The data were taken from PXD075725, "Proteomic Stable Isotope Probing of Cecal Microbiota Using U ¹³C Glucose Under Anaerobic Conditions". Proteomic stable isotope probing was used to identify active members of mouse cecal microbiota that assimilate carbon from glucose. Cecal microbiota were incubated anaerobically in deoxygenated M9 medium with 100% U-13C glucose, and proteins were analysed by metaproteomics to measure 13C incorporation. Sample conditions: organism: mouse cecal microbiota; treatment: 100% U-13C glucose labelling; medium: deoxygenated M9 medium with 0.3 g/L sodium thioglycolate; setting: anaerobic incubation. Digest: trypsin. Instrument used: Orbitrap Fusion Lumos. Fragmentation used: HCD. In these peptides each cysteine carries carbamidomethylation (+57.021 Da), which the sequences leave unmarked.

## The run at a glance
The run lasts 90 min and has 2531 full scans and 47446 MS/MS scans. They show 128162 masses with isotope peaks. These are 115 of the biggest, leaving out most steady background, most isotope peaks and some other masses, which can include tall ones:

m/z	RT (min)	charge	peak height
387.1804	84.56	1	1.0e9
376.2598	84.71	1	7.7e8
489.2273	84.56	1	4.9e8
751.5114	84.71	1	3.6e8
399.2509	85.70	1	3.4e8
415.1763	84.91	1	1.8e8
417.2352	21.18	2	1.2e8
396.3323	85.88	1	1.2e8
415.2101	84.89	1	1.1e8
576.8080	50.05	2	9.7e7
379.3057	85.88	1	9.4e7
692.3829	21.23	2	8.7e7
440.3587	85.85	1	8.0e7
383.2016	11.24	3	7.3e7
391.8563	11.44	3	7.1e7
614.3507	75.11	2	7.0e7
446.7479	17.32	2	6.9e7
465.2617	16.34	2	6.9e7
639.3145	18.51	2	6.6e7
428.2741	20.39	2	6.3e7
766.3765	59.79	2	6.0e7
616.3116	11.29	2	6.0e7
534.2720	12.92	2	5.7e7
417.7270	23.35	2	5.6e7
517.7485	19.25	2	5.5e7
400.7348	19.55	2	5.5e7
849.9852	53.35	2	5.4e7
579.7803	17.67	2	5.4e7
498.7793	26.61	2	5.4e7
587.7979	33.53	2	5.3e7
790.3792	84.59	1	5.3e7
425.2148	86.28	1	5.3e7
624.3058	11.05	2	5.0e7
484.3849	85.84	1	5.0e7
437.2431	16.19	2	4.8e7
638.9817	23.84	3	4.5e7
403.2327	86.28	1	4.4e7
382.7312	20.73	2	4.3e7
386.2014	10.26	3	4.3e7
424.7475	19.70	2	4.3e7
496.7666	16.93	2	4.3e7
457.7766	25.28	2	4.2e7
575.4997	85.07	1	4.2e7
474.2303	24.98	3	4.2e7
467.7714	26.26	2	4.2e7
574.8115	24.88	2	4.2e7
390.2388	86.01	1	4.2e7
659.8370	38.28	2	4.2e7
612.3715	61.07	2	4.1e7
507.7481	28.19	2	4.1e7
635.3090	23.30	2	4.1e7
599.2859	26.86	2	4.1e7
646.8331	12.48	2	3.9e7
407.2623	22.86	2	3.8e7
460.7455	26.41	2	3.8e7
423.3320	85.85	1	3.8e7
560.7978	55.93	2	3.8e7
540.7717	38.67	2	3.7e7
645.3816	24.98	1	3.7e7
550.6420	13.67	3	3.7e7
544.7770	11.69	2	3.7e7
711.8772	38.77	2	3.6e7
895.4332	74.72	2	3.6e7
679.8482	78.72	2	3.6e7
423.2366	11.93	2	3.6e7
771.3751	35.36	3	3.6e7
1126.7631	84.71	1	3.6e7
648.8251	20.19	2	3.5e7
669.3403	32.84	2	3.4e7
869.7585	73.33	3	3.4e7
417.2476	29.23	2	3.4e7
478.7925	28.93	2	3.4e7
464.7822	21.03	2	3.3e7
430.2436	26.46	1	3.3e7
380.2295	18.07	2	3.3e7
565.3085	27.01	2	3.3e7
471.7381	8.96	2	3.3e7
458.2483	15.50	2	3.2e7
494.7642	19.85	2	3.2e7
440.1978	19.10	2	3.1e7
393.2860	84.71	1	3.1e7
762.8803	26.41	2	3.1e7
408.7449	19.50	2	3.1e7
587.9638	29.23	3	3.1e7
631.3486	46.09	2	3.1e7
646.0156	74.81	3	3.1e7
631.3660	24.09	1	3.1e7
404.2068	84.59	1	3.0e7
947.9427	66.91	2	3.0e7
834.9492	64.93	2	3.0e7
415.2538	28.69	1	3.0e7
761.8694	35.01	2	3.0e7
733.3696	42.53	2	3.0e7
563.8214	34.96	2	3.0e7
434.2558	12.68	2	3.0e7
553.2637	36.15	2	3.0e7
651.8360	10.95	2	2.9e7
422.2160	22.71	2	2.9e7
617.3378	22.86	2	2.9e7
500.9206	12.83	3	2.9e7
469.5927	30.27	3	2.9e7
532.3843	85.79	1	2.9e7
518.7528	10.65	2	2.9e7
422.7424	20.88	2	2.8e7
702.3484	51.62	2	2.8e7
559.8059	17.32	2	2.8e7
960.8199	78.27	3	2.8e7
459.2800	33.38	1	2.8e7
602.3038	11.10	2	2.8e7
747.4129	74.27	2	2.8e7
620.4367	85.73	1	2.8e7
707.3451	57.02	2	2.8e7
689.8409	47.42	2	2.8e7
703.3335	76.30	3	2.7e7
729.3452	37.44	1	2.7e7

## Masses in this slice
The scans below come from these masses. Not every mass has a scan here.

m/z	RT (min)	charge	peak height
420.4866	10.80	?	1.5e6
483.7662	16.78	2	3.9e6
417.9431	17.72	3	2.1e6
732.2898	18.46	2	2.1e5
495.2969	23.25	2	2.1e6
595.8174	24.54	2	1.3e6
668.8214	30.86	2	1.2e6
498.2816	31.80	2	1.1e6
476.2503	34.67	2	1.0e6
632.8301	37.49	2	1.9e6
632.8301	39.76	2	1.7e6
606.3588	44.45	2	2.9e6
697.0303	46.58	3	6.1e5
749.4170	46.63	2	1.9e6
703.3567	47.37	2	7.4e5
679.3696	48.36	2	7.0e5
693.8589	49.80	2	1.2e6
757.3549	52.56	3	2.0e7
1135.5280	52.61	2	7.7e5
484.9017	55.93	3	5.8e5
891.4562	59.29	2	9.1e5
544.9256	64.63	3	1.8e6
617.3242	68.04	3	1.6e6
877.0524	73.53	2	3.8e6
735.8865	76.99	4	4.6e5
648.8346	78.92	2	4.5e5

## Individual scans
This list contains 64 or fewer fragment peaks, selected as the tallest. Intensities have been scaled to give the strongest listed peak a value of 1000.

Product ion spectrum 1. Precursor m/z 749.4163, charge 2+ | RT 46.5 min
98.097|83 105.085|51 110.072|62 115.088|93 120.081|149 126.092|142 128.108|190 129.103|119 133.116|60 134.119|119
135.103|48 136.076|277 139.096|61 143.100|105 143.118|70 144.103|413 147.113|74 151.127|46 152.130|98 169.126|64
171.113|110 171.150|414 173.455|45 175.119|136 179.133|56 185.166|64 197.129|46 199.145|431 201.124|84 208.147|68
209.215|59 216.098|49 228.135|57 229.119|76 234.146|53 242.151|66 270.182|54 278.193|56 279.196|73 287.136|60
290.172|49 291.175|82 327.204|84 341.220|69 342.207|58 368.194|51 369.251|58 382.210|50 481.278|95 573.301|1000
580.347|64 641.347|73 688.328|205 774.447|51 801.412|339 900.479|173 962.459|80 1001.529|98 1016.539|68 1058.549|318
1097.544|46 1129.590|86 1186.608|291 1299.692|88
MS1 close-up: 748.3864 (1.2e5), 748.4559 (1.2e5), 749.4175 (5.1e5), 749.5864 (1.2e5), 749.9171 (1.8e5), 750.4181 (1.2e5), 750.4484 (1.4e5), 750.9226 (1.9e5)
Explained peaks: 175.119 (y1 +R), 573.301 (y5), 688.328 (y6 +D), 801.412 (y7 +L), 900.479 (y8 +V), 1001.529 (y9 +T), 1058.549 (y10 +G), 1129.590 (y11 +A), 1186.608 (y12 +G), 1299.692 (y13 +I), 199.145 (b2 +VV), 369.251 (b4 +IG), 641.347 (y13-18^2+), 580.347 (b7-18), 171.150 (a2), 143.118 (int(IG-28)), 171.113 (int(IG)), 201.124 (int(TV)), 229.119 (int(LD)), 242.151 (int(IGA)), 270.182 (int(VIG)), 287.136 (int(GAGT)), 341.220 (int(VIGA))
Best hit: VVIGAGTVLDPETAR
Confidence in the match: almost certain
Other candidates: none

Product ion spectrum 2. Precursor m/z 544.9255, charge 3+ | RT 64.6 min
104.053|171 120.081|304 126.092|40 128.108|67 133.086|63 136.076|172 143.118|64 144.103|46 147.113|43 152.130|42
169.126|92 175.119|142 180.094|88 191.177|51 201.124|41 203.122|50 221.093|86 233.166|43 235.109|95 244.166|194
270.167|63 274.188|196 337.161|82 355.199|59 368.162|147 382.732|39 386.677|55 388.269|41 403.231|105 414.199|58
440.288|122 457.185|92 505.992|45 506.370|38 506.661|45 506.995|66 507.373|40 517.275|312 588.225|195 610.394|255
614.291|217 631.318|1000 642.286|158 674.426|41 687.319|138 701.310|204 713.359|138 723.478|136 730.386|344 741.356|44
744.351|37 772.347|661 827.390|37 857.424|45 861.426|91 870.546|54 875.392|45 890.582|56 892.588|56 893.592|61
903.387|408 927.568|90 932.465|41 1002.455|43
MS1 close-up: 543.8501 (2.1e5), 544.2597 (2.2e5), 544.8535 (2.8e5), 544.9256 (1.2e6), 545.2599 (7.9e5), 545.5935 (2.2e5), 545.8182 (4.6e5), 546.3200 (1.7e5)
Explained peaks: none made
Best hit: unassigned

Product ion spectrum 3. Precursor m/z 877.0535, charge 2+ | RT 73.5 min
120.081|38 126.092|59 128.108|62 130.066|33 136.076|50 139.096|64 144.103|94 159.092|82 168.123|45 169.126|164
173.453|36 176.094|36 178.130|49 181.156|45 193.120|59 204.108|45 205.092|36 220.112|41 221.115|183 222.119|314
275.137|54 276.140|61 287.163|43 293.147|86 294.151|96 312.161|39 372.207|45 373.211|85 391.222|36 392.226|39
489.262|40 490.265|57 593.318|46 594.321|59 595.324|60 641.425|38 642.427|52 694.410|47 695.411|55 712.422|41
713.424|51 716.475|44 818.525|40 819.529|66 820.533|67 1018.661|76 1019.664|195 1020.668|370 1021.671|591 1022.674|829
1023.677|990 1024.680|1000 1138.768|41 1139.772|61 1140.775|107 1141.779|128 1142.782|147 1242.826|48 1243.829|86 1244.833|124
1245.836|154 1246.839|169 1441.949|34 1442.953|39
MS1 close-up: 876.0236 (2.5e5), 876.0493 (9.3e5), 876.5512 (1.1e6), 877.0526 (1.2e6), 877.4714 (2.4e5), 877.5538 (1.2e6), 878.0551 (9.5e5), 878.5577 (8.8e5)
Explained peaks: none made
Best hit: no reliable match

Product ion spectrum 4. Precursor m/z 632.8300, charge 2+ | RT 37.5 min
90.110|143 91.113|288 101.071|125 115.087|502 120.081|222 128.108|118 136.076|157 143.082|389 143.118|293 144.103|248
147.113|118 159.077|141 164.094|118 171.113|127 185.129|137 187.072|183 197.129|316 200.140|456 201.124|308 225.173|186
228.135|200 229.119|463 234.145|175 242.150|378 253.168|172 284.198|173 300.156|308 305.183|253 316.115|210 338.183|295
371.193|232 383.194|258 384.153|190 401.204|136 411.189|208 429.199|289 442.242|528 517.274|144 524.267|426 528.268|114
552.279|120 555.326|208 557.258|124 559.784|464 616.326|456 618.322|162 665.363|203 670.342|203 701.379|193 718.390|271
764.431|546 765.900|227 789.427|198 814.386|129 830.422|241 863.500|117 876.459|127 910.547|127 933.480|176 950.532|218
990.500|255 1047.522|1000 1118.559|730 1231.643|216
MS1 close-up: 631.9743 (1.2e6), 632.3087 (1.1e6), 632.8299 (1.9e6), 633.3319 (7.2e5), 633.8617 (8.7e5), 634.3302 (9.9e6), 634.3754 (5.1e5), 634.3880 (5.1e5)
Explained peaks: 338.183 (y2 +YR), 552.279 (y4 +VD), 665.363 (y5 +I), 764.431 (y6 +V), 863.500 (y7 +V), 950.532 (y8 +S), 187.072 (b2 +DA), 384.153 (b4-18), 159.077 (a2), 101.071 (imm(Q)), 136.076 (imm(Y))
Best hit: DAQSVVIVDYR
Confidence in the match: highly likely
Other candidates: none

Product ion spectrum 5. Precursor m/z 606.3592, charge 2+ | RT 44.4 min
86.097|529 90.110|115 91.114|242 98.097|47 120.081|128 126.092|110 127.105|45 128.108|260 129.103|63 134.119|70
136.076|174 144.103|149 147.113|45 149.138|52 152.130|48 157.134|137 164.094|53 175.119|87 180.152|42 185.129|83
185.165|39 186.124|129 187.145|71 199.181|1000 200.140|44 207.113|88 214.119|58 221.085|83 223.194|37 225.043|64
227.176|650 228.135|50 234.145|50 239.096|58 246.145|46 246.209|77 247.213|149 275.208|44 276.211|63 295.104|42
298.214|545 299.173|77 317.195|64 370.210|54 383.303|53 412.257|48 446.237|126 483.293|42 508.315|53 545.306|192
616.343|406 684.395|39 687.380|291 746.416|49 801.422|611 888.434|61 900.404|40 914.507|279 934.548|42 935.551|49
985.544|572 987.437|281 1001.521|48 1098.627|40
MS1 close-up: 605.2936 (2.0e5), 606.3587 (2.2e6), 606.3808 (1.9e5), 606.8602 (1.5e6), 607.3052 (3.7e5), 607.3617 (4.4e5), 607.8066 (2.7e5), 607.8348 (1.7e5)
Explained peaks: 175.119 (y1 +R), 317.195 (y3 +AA), 446.237 (y4 +E), 545.306 (y5 +V), 616.343 (y6 +A), 687.380 (y7 +A), 801.422 (y8 +N), 914.507 (y9 +L), 985.544 (y10 +A), 1098.627 (y11 +L), 227.176 (b2 +IL), 298.214 (b3 +A), 508.315 (b5-17), 199.181 (a2), 157.134 (int(LA-28)), 185.129 (int(LA)), 200.140 (int(LN-28)), 228.135 (int(LN)), 299.173 (int(ALN)), 370.210 (int(ALNA)), 412.257 (int(LALN)), 86.097 (imm(L/I))
Best hit: ILALNAAVEAAR
Confidence in the match: almost certain
Other candidates: none

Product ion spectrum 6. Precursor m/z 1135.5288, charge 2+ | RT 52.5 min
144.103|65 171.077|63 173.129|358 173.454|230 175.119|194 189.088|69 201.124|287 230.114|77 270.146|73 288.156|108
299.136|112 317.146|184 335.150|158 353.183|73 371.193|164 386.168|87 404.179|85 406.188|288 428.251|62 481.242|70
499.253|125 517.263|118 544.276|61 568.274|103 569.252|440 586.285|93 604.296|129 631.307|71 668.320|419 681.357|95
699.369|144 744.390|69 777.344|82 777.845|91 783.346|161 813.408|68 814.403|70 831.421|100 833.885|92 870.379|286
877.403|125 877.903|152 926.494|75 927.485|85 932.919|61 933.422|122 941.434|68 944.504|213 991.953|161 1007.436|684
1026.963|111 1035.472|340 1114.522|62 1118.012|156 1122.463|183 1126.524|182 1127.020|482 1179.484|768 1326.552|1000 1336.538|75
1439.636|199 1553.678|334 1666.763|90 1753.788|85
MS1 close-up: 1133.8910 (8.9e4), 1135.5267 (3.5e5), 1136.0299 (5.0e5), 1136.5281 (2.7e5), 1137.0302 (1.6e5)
Explained peaks: 175.119 (y1 +R), 335.150 (y2 +C), 406.188 (y3 +A), 569.252 (y4 +Y), 668.320 (y5 +V), 783.346 (y6 +D), 870.379 (y7 +S), 1007.436 (y8 +H), 1122.463 (y9 +D), 1179.484 (y10 +G), 1326.552 (y11 +F), 1439.636 (y12 +I), 1553.678 (y13 +N), 777.344 (y13^2+), 1666.763 (y14 +L), 833.885 (y14^2+), 1753.788 (y15 +S), 877.403 (y15^2+), 941.434 (y16^2+ +Q), 991.953 (y17^2+ +T), 1035.472 (y18^2+ +S), 201.124 (b2 +TV), 288.156 (b3 +S), 517.263 (b5 +TQ), 604.296 (b6 +S), 831.421 (b8 +LN), 944.504 (b9 +I), 932.919 (y16-17^2+), 1026.963 (y18-17^2+), 270.146 (b3-18), 371.193 (b4-18), 499.253 (b5-18), 586.285 (b6-18), 699.369 (b7-18), 813.408 (b8-18), 814.403 (b8-17), 926.494 (b9-18), 927.485 (b9-17), 173.129 (a2), 1126.524 (precursor-18^2+), 1127.020 (precursor-17^2+), 171.077 (int(ST-18)), 189.088 (int(ST)), 230.114 (int(TQ)), 299.136 (int(STQ-18)), 317.146 (int(STQ)), 404.179 (int(STQS)), 428.251 (int(SLNI)), 777.845 (y13^2+ M+1), 877.903 (y15^2+ M+1), 933.422 (y16-17^2+ M+1)
Best hit: TVSTQSLNIFGDHSDVYACR
Confidence in the match: almost certain
Other candidates: none

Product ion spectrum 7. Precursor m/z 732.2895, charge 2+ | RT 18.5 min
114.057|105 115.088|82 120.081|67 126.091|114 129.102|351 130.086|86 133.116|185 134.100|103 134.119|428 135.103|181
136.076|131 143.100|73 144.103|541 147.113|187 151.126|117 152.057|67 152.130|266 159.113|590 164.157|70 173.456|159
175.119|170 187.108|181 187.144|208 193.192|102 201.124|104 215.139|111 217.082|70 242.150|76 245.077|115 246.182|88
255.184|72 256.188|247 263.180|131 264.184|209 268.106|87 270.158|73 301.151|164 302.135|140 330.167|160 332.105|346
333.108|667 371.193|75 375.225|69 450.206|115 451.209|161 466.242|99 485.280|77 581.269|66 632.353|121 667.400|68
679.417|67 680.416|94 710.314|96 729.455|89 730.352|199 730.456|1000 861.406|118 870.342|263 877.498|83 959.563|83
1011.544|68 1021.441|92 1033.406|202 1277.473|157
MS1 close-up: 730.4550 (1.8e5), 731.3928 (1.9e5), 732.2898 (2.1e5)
Explained peaks: 175.119 (y1 +R), 466.242 (y3 +QY), 581.269 (y4 +D), 710.314 (y5 +E), 870.342 (y6 +C), 1033.406 (y7 +Y), 1277.473 (y9 +DE), 187.108 (b2 +SV), 302.135 (b3 +D), 159.113 (a2), 136.076 (imm(Y))
Best hit: SVDEYCEDQYR
Confidence in the match: almost certain
Other candidates: none

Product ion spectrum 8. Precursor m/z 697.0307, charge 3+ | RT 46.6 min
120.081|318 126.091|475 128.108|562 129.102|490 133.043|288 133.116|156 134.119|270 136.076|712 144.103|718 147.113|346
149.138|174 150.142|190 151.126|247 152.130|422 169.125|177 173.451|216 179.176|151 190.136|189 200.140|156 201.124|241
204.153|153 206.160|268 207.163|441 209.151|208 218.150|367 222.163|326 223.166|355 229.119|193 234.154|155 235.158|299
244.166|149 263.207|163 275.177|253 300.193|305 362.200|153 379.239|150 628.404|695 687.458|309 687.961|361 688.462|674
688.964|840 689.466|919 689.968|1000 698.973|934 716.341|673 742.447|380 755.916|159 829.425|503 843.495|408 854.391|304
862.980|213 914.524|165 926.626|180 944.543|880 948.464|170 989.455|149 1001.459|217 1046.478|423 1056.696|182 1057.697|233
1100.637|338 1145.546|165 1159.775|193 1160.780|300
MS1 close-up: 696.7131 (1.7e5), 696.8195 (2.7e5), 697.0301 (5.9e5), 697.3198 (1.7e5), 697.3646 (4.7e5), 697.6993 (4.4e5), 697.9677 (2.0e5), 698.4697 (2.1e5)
Explained peaks: 147.113 (y1 +K), 218.150 (y2 +A), 628.404 (y6), 742.447 (y7 +N), 843.495 (y8 +T), 944.543 (y9 +T), 1100.637 (y11 +GV), 200.140 (b2 +KA), 716.341 (b7), 829.425 (b8 +I), 989.455 (b9 +C), 1046.478 (b10 +G), 1145.546 (b11 +V), 129.102 (y1-18), 201.124 (y2-17), 133.043 (imm(C(cam)))
Best hit: KANDMGVICGVTTNPSLIAK
Confidence in the match: almost certain
Other candidates: none

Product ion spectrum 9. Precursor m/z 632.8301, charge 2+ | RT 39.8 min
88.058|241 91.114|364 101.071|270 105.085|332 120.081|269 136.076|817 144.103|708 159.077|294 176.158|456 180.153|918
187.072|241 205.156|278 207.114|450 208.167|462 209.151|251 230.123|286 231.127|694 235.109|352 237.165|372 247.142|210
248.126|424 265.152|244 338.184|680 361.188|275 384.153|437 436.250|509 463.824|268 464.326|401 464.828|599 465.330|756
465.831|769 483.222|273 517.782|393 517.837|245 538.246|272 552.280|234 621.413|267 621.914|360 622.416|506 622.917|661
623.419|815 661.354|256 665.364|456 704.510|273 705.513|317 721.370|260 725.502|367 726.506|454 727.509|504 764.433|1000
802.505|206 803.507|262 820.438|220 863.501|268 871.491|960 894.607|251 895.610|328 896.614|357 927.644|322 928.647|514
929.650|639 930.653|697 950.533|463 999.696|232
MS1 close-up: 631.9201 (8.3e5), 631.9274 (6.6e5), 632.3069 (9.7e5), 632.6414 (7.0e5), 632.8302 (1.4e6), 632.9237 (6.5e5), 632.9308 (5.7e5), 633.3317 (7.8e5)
Same precursor as scan 4, but 2 min later. The peaks in common include that scan's b2, y2, y4, y5, y6, y7 and y8.
Explained peaks: 338.184 (y2 +YR), 552.280 (y4 +VD), 665.364 (y5 +I), 764.433 (y6 +V), 863.501 (y7 +V), 950.533 (y8 +S), 187.072 (b2 +DA), 384.153 (b4-18), 483.222 (b5-18), 159.077 (a2), 101.071 (imm(Q)), 136.076 (imm(Y))
Best hit: DAQSVVIVDYR
Confidence in the match: almost certain
Other candidates: none

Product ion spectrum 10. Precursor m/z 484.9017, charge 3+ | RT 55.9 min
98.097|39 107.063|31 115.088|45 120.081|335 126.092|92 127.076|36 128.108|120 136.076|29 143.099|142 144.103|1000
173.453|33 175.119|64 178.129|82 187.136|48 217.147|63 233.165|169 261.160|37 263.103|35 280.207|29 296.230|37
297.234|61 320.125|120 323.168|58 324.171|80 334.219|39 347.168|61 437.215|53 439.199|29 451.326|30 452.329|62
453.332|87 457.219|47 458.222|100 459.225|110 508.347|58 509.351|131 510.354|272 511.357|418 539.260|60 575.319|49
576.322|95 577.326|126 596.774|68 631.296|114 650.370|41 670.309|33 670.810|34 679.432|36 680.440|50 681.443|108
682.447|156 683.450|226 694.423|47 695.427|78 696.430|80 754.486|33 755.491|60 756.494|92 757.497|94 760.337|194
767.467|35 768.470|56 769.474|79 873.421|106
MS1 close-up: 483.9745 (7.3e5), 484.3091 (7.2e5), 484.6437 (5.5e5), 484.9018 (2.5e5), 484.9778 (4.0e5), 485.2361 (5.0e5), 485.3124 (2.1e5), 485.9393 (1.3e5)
Explained peaks: 175.119 (y1 +R), 347.168 (y3 +GD), 631.296 (y5 +FH), 760.337 (y6 +E), 873.421 (y7 +L), 437.215 (y7^2+), 539.260 (y9^2+ +GF), 596.774 (y10^2+ +D), 670.309 (y11^2+ +F), 261.160 (b2 +IF), 233.165 (a2), 320.125 (int(FDG)), 120.081 (imm(F)), 670.810 (y11^2+ M+1)
Best hit: IFDGFLEFHGDR
Confidence in the match: almost certain
Other candidates: none

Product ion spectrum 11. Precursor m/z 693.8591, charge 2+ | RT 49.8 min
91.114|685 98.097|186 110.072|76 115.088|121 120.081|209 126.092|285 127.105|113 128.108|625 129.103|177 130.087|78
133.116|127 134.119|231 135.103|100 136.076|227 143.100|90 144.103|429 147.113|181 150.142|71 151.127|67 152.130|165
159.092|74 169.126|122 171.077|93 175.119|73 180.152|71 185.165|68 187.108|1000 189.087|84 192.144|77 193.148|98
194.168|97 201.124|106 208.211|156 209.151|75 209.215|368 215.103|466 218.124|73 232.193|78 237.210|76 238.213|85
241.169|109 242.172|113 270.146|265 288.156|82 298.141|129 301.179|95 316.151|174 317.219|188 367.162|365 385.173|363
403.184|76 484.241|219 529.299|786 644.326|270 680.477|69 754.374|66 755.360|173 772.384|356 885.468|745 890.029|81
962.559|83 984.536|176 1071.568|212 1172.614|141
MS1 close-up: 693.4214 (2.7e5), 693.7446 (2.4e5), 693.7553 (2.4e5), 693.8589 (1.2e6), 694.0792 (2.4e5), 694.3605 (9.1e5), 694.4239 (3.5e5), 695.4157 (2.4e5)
Explained peaks: 147.113 (y1 +K), 317.219 (y3 +GL), 529.299 (y5 +PD), 644.326 (y6 +D), 772.384 (y7 +Q), 885.468 (y8 +L), 984.536 (y9 +V), 1071.568 (y10 +S), 1172.614 (y11 +T), 215.103 (b2 +DV), 316.151 (b3 +T), 403.184 (b4 +S), 129.103 (y1-18), 130.087 (y1-17), 754.374 (y7-18), 755.360 (y7-17), 298.141 (b3-18), 385.173 (b4-18), 484.241 (b5-18), 187.108 (a2), 288.156 (a3), 171.077 (int(TS-18)), 189.087 (int(TS)), 201.124 (int(VT))
Best hit: DVTSVLQDPDGLK
Confidence in the match: almost certain
Other candidates: none

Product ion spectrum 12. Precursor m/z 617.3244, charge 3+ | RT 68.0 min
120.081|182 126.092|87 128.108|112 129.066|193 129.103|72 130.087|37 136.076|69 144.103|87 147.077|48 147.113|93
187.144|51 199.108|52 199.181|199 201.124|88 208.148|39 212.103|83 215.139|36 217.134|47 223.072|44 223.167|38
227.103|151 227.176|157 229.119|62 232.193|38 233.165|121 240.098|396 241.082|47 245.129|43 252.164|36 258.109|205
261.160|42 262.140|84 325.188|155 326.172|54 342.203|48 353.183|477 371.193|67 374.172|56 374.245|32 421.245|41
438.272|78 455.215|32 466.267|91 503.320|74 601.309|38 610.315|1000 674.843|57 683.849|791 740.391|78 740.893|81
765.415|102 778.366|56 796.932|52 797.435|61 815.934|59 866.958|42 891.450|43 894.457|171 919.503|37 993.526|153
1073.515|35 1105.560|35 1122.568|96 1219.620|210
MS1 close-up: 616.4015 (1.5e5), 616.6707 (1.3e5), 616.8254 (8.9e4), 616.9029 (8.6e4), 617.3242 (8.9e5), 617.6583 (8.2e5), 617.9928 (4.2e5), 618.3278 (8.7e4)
Explained peaks: 147.113 (y1 +K), 262.140 (y2 +D), 503.320 (y4 +KI), 252.164 (y4^2+), 765.415 (y6 +FD), 894.457 (y7 +E), 993.526 (y8 +V), 1122.568 (y9 +E), 1219.620 (y10 +P), 610.315 (y10^2+), 683.849 (y11^2+ +F), 740.391 (y12^2+ +I), 796.932 (y13^2+ +L), 258.109 (b2 +EQ), 371.193 (b3 +L), 129.103 (y1-18), 130.087 (y1-17), 674.843 (y11-18^2+), 240.098 (b2-18), 241.082 (b2-17), 353.183 (b3-18), 466.267 (b4-18), 199.108 (int(PE-28)), 199.181 (int(LI-28)), 201.124 (int(EV-28)), 217.134 (int(FP-28)), 227.103 (int(PE)), 227.176 (int(LI)), 229.119 (int(EV)), 233.165 (int(IF-28)), 245.129 (int(FP)), 261.160 (int(IF)), 326.172 (int(PEV)), 374.172 (int(FPE)), 374.245 (int(LIF)), 455.215 (int(PEVE)), 120.081 (imm(F)), 740.893 (y12^2+ M+1), 797.435 (y13^2+ M+1)
Best hit: EQLIFPEVEFDKIDK
Confidence in the match: almost certain
Other candidates: none

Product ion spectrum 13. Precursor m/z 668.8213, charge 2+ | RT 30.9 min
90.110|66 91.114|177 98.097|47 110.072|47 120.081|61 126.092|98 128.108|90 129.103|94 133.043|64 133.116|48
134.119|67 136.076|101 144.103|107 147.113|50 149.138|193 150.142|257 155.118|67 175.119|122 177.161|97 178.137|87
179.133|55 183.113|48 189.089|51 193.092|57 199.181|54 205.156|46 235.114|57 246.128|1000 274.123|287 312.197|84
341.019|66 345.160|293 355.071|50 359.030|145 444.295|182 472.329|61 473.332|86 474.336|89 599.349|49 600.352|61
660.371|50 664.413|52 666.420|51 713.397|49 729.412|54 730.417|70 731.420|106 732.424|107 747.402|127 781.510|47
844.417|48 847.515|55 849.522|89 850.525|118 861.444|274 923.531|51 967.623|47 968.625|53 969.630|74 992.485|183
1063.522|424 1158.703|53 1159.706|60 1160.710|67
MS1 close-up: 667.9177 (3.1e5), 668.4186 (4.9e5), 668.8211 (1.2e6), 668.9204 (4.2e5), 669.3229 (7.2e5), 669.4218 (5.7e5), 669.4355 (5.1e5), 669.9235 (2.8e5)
Explained peaks: 175.119 (y1 +R), 444.295 (y4 +GLV), 660.371 (y6 +TD), 747.402 (y7 +S), 861.444 (y8 +N), 992.485 (y9 +M), 1063.522 (y10 +A), 274.123 (b2 +CI), 345.160 (b3 +A), 844.417 (y8-17), 133.043 (a1), 246.128 (a2), 189.089 (int(ST))
Best hit: CIAMNSTDGLVR
Confidence in the match: almost certain
Other candidates: none

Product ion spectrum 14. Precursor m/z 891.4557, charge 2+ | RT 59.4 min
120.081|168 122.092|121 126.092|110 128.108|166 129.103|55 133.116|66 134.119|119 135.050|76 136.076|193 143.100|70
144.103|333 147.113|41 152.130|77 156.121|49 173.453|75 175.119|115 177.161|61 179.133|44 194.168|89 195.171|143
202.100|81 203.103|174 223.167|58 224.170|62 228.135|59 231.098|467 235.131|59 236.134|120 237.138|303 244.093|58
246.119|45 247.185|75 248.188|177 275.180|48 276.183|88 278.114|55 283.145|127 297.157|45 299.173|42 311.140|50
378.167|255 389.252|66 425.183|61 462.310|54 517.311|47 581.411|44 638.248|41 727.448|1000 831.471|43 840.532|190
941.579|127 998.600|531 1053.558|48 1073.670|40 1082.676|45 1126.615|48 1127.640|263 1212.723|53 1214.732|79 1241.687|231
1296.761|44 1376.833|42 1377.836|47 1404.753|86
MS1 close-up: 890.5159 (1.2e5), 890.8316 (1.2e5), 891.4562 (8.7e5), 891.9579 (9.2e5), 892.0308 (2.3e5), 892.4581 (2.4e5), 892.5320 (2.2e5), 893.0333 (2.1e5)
Explained peaks: 175.119 (y1 +R), 389.252 (y3 +TL), 517.311 (y4 +Q), 727.448 (y6 +PL), 840.532 (y7 +I), 1241.687 (y11), 1404.753 (y12 +Y), 231.098 (b2 +TE), 378.167 (b3 +F), 203.103 (a2), 120.081 (imm(F)), 136.076 (imm(Y))
Best hit: TEFYSE(+14.02)GNIPLQTLR
Confidence in the match: highly likely
Other candidates: none

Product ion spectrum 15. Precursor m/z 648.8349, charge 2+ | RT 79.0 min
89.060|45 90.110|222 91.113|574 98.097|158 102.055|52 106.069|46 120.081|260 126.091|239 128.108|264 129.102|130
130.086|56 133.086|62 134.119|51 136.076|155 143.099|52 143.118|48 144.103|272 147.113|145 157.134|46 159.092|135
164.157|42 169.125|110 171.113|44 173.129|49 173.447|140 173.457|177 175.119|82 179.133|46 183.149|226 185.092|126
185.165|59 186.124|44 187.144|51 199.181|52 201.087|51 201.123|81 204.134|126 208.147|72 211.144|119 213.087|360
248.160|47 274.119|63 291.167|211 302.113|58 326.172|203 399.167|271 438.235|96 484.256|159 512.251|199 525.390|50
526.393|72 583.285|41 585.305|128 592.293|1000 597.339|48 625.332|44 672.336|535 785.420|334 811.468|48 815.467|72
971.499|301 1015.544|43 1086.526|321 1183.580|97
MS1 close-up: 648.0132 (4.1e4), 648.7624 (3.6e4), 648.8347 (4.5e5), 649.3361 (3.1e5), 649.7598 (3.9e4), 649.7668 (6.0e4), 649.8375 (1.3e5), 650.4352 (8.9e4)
Explained peaks: 147.113 (y1 +K), 204.134 (y2 +G), 291.167 (y3 +S), 438.235 (y4 +F), 585.305 (y5 +F), 672.336 (y6 +S), 785.420 (y7 +L), 971.499 (y8 +W), 1086.526 (y9 +D), 1183.580 (y10 +P), 592.293 (y10^2+), 211.144 (b2 +LP), 326.172 (b3 +D), 512.251 (b4 +W), 625.332 (b5 +L), 129.102 (y1-18), 130.086 (y1-17), 186.124 (y2-18), 583.285 (y10-18^2+), 183.149 (a2), 484.256 (a4), 597.339 (a5), 173.129 (int(LS-28)), 185.092 (int(PD-28)), 201.123 (int(LS)), 213.087 (int(PD)), 274.119 (int(DW-28)), 302.113 (int(DW)), 399.167 (int(PDW)), 120.081 (imm(F)), 159.092 (imm(W))
Best hit: LPDWLSFFSGK
Confidence in the match: almost certain
Other candidates: none

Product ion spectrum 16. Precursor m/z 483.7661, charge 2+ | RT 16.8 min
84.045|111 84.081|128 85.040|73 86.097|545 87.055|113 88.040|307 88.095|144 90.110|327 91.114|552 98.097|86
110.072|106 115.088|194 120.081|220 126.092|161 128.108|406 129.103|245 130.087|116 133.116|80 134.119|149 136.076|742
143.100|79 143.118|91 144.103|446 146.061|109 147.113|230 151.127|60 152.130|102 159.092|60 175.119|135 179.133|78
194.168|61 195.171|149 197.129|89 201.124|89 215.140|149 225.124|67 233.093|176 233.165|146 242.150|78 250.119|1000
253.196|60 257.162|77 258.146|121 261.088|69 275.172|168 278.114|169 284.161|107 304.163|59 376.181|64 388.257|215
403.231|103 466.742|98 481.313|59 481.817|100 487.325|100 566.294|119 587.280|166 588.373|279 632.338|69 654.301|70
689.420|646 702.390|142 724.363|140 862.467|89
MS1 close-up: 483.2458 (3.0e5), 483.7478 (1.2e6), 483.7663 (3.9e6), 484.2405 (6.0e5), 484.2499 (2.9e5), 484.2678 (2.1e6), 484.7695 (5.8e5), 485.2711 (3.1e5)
Explained peaks: 147.113 (y1 +K), 275.172 (y2 +Q), 388.257 (y3 +L), 487.325 (y4 +V), 588.373 (y5 +T), 689.420 (y6 +T), 278.114 (b2 +NY), 129.103 (y1-18), 130.087 (y1-17), 257.162 (y2-18), 258.146 (y2-17), 261.088 (b2-17), 87.055 (a1), 250.119 (a2), 84.045 (imm(Q-17)), 84.081 (imm(K-17)), 86.097 (imm(L/I)), 136.076 (imm(Y))
Best hit: NYTTVLQK
Confidence in the match: almost certain
Other candidates: none

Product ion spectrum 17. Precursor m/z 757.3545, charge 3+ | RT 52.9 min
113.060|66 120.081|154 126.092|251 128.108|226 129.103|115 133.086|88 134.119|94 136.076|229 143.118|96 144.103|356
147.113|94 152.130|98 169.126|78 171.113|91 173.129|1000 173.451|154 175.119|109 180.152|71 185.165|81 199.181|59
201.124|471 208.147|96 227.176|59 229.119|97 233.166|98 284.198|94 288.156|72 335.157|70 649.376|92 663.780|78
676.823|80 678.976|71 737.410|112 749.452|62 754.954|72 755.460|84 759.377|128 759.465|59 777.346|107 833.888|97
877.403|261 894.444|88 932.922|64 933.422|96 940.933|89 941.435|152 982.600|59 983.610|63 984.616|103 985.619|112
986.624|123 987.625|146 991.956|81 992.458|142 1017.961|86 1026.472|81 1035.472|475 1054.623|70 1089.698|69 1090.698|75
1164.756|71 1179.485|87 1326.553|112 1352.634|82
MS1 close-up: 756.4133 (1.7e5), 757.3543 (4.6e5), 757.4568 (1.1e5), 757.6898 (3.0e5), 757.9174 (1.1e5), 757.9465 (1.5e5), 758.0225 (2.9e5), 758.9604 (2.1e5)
Same neutral mass as scan 6, at another charge and at about the same time. Shared peaks include scan 6's y10, y11, y13^2+, y14^2+, y15^2+, y16^2+, y17^2+ and y18^2+.
Explained peaks: 175.119 (y1 +R), 1179.485 (y10), 1326.553 (y11 +F), 663.780 (y11^2+), 777.346 (y13^2+ +NI), 833.888 (y14^2+ +L), 877.403 (y15^2+ +S), 941.435 (y16^2+ +Q), 991.956 (y17^2+ +T), 1035.472 (y18^2+ +S), 201.124 (b2 +TV), 288.156 (b3 +S), 1026.472 (y18-18^2+), 173.129 (a2), 120.081 (imm(F)), 136.076 (imm(Y)), 992.458 (y17^2+ M+1)
Best hit: TVSTQSLNIFGDHSDVYACR
Confidence in the match: almost certain
Other candidates: none

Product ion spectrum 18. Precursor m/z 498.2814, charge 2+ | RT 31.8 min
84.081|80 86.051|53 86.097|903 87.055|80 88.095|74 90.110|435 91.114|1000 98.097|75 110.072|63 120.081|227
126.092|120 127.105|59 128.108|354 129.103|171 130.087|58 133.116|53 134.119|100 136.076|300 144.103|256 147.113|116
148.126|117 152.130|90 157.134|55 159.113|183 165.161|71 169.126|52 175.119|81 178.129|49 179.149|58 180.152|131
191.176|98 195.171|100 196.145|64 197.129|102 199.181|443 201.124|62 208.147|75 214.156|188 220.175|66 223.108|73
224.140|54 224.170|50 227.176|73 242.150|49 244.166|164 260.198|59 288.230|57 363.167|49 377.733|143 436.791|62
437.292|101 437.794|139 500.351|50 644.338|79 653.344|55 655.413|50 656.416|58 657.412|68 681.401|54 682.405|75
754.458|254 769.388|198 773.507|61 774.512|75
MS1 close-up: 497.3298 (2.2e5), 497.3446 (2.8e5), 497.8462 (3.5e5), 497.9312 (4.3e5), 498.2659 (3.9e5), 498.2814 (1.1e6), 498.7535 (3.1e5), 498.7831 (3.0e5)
Explained peaks: 147.113 (y1 +K), 244.166 (y2 +P), 769.388 (y6), 227.176 (b2 +LI), 129.103 (y1-18), 130.087 (y1-17), 199.181 (a2), 363.167 (int(NTF)), 84.081 (imm(K-17)), 86.097 (imm(L/I)), 87.055 (imm(N)), 120.081 (imm(F)), 136.076 (imm(Y))
Best hit: LINTFYPK
Confidence in the match: highly likely
Other candidates: none

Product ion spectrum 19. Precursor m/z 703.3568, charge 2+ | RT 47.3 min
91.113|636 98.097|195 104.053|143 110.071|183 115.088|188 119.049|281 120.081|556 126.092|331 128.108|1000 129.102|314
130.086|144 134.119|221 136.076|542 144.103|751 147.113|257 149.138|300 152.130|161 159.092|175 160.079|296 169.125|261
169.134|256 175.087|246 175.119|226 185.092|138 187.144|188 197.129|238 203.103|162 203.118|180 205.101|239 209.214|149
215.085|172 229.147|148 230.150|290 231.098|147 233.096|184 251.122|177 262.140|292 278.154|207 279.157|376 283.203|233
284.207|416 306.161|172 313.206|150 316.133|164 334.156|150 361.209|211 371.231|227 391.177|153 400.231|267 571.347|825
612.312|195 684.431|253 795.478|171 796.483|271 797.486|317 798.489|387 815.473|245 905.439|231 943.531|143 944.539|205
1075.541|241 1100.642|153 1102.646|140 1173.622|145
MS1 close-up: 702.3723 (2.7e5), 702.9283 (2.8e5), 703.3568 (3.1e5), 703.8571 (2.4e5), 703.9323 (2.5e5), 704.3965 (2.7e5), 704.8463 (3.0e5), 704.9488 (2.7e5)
Explained peaks: 147.113 (y1 +K), 262.140 (y2 +D), 361.209 (y3 +V), 571.347 (y5 +PI), 684.431 (y6 +L), 815.473 (y7 +M), 943.531 (y8 +Q), 1173.622 (y10 +TE), 233.096 (b2 +MT), 129.102 (y1-18), 130.086 (y1-17), 215.085 (b2-18), 316.133 (b3-18), 205.101 (a2), 104.053 (imm(M))
Best hit: MTTEQMLPIVDK
Confidence in the match: almost certain
Other candidates: none

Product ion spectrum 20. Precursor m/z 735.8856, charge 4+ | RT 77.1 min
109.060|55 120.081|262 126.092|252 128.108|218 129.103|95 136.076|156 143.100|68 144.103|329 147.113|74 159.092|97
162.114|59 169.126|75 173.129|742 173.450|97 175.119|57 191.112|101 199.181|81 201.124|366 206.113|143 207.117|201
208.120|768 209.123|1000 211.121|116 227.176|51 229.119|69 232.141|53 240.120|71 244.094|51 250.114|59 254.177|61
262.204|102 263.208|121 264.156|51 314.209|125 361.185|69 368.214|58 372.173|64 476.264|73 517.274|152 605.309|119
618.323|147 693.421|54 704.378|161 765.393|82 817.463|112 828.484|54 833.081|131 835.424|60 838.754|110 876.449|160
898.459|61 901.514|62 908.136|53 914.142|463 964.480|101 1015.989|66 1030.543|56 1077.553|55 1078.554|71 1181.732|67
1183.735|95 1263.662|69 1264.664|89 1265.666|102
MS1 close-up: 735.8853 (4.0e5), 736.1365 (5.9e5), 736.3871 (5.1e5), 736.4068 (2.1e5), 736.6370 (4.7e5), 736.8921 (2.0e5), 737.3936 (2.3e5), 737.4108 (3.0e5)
Explained peaks: 175.119 (y1 +R), 361.185 (y3 +GE), 517.274 (y5 +GV), 618.323 (y6 +T), 765.393 (y7 +F), 1015.989 (y19^2+), 838.754 (y23^3+), 876.449 (y24^3+ +I), 914.142 (y25^3+ +L), 201.124 (b2 +TV), 314.209 (b3 +L), 173.129 (a2), 120.081 (imm(F)), 136.076 (imm(Y))
Best hit: TVLIQELIHNIATEHGGYSVFTGVGER
Confidence in the match: highly likely
Other candidates: none

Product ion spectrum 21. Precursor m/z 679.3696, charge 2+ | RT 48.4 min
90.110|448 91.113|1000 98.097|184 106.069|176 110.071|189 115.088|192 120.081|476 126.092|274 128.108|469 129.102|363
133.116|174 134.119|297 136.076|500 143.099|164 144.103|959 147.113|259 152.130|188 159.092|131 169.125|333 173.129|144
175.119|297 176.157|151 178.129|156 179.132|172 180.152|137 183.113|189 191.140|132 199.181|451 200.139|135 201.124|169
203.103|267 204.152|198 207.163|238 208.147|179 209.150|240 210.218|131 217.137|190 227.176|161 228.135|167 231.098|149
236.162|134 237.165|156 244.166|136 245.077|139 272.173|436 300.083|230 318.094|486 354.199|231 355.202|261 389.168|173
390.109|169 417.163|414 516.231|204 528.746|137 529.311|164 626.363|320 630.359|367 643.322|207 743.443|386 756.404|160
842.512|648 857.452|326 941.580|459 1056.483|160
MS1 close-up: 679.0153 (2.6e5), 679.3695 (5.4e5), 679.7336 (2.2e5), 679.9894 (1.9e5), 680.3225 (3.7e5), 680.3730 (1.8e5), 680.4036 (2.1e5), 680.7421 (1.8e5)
Explained peaks: 175.119 (y1 +R), 272.173 (y2 +P), 529.311 (y5 +SGI), 630.359 (y6 +T), 743.443 (y7 +I), 842.512 (y8 +V), 941.580 (y9 +V), 318.094 (b3 +DSD), 417.163 (b4 +V), 516.231 (b5 +V), 300.083 (b3-18), 389.168 (a4), 355.202 (int(SGIP))
Best hit: DSDVVVITSGIPR
Confidence in the match: almost certain
Other candidates: none

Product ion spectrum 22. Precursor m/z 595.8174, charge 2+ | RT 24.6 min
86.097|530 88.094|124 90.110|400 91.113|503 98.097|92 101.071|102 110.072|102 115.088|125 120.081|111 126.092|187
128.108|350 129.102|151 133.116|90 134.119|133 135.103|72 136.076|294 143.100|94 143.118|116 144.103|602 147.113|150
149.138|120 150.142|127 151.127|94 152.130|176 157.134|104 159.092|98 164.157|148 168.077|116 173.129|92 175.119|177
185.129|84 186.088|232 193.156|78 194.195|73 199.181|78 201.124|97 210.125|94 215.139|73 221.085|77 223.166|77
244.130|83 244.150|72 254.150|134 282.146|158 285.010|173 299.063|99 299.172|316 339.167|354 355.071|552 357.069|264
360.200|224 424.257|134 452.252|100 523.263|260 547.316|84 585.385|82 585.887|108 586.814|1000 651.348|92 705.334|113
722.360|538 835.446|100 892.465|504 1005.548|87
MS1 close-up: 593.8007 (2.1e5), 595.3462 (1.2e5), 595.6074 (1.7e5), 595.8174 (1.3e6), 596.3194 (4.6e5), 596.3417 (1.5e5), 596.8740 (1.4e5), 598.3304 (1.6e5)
Explained peaks: 175.119 (y1 +R), 360.200 (y3 +GQ), 523.263 (y4 +Y), 722.360 (y6 +QA), 835.446 (y7 +L), 892.465 (y8 +G), 1005.548 (y9 +I), 186.088 (b2 +QG), 299.172 (b3 +I), 705.334 (y6-17), 168.077 (b2-18), 282.146 (b3-17), 339.167 (b4-17), 452.252 (b5-17), 651.348 (b7-17), 101.071 (a1), 586.814 (precursor-18^2+), 86.097 (imm(L/I)), 136.076 (imm(Y))
Best hit: QGIGLQAYGQR
Confidence in the match: almost certain
Other candidates: none

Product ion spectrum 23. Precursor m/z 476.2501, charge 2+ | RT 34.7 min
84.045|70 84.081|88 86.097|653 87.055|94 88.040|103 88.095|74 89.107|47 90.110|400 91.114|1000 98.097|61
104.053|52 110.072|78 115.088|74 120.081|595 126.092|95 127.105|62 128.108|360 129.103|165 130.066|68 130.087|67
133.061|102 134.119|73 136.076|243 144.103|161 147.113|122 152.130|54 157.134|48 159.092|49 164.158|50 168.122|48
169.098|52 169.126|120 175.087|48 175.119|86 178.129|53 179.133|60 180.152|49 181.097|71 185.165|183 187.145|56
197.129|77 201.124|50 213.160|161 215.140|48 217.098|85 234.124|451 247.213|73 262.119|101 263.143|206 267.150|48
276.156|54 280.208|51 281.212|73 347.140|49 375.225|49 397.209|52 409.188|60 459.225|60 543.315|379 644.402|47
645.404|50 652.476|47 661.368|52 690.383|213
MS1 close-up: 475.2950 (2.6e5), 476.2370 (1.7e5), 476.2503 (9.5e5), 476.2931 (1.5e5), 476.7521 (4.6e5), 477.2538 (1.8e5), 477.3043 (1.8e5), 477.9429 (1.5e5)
Explained peaks: 147.113 (y1 +K), 276.156 (y2 +E), 375.225 (y3 +V), 543.315 (y5 +PA), 690.383 (y6 +F), 262.119 (b2 +NF), 409.188 (b3 +F), 129.103 (y1-18), 130.087 (y1-17), 87.055 (a1), 234.124 (a2), 397.209 (int(PAVE)), 84.045 (imm(E-18)), 84.081 (imm(K-17)), 120.081 (imm(F))
Best hit: NFFPAVEK
Confidence in the match: almost certain
Other candidates: none

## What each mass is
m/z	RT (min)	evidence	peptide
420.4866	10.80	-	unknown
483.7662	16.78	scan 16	NYTTVLQK
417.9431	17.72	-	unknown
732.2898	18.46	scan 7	SVDEYCEDQYR
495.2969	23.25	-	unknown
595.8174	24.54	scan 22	QGIGLQAYGQR
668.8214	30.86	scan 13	CIAMNSTDGLVR
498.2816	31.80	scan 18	LINTFYPK
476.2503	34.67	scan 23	NFFPAVEK
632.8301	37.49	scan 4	DAQSVVIVDYR
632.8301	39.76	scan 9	DAQSVVIVDYR
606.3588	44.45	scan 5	ILALNAAVEAAR
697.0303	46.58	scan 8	KANDMGVICGVTTNPSLIAK
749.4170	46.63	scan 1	VVIGAGTVLDPETAR
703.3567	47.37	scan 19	MTTEQMLPIVDK
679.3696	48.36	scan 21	DSDVVVITSGIPR
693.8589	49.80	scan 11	DVTSVLQDPDGLK
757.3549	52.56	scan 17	TVSTQSLNIFGDHSDVYACR
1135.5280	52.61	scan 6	TVSTQSLNIFGDHSDVYACR
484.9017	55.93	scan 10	IFDGFLEFHGDR
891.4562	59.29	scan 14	TEFYSE(+14.02)GNIPLQTLR
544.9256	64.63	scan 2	unknown
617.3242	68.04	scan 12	EQLIFPEVEFDKIDK
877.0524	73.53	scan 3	unknown
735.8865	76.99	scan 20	TVLIQELIHNIATEHGGYSVFTGVGER
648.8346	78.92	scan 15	LPDWLSFFSGK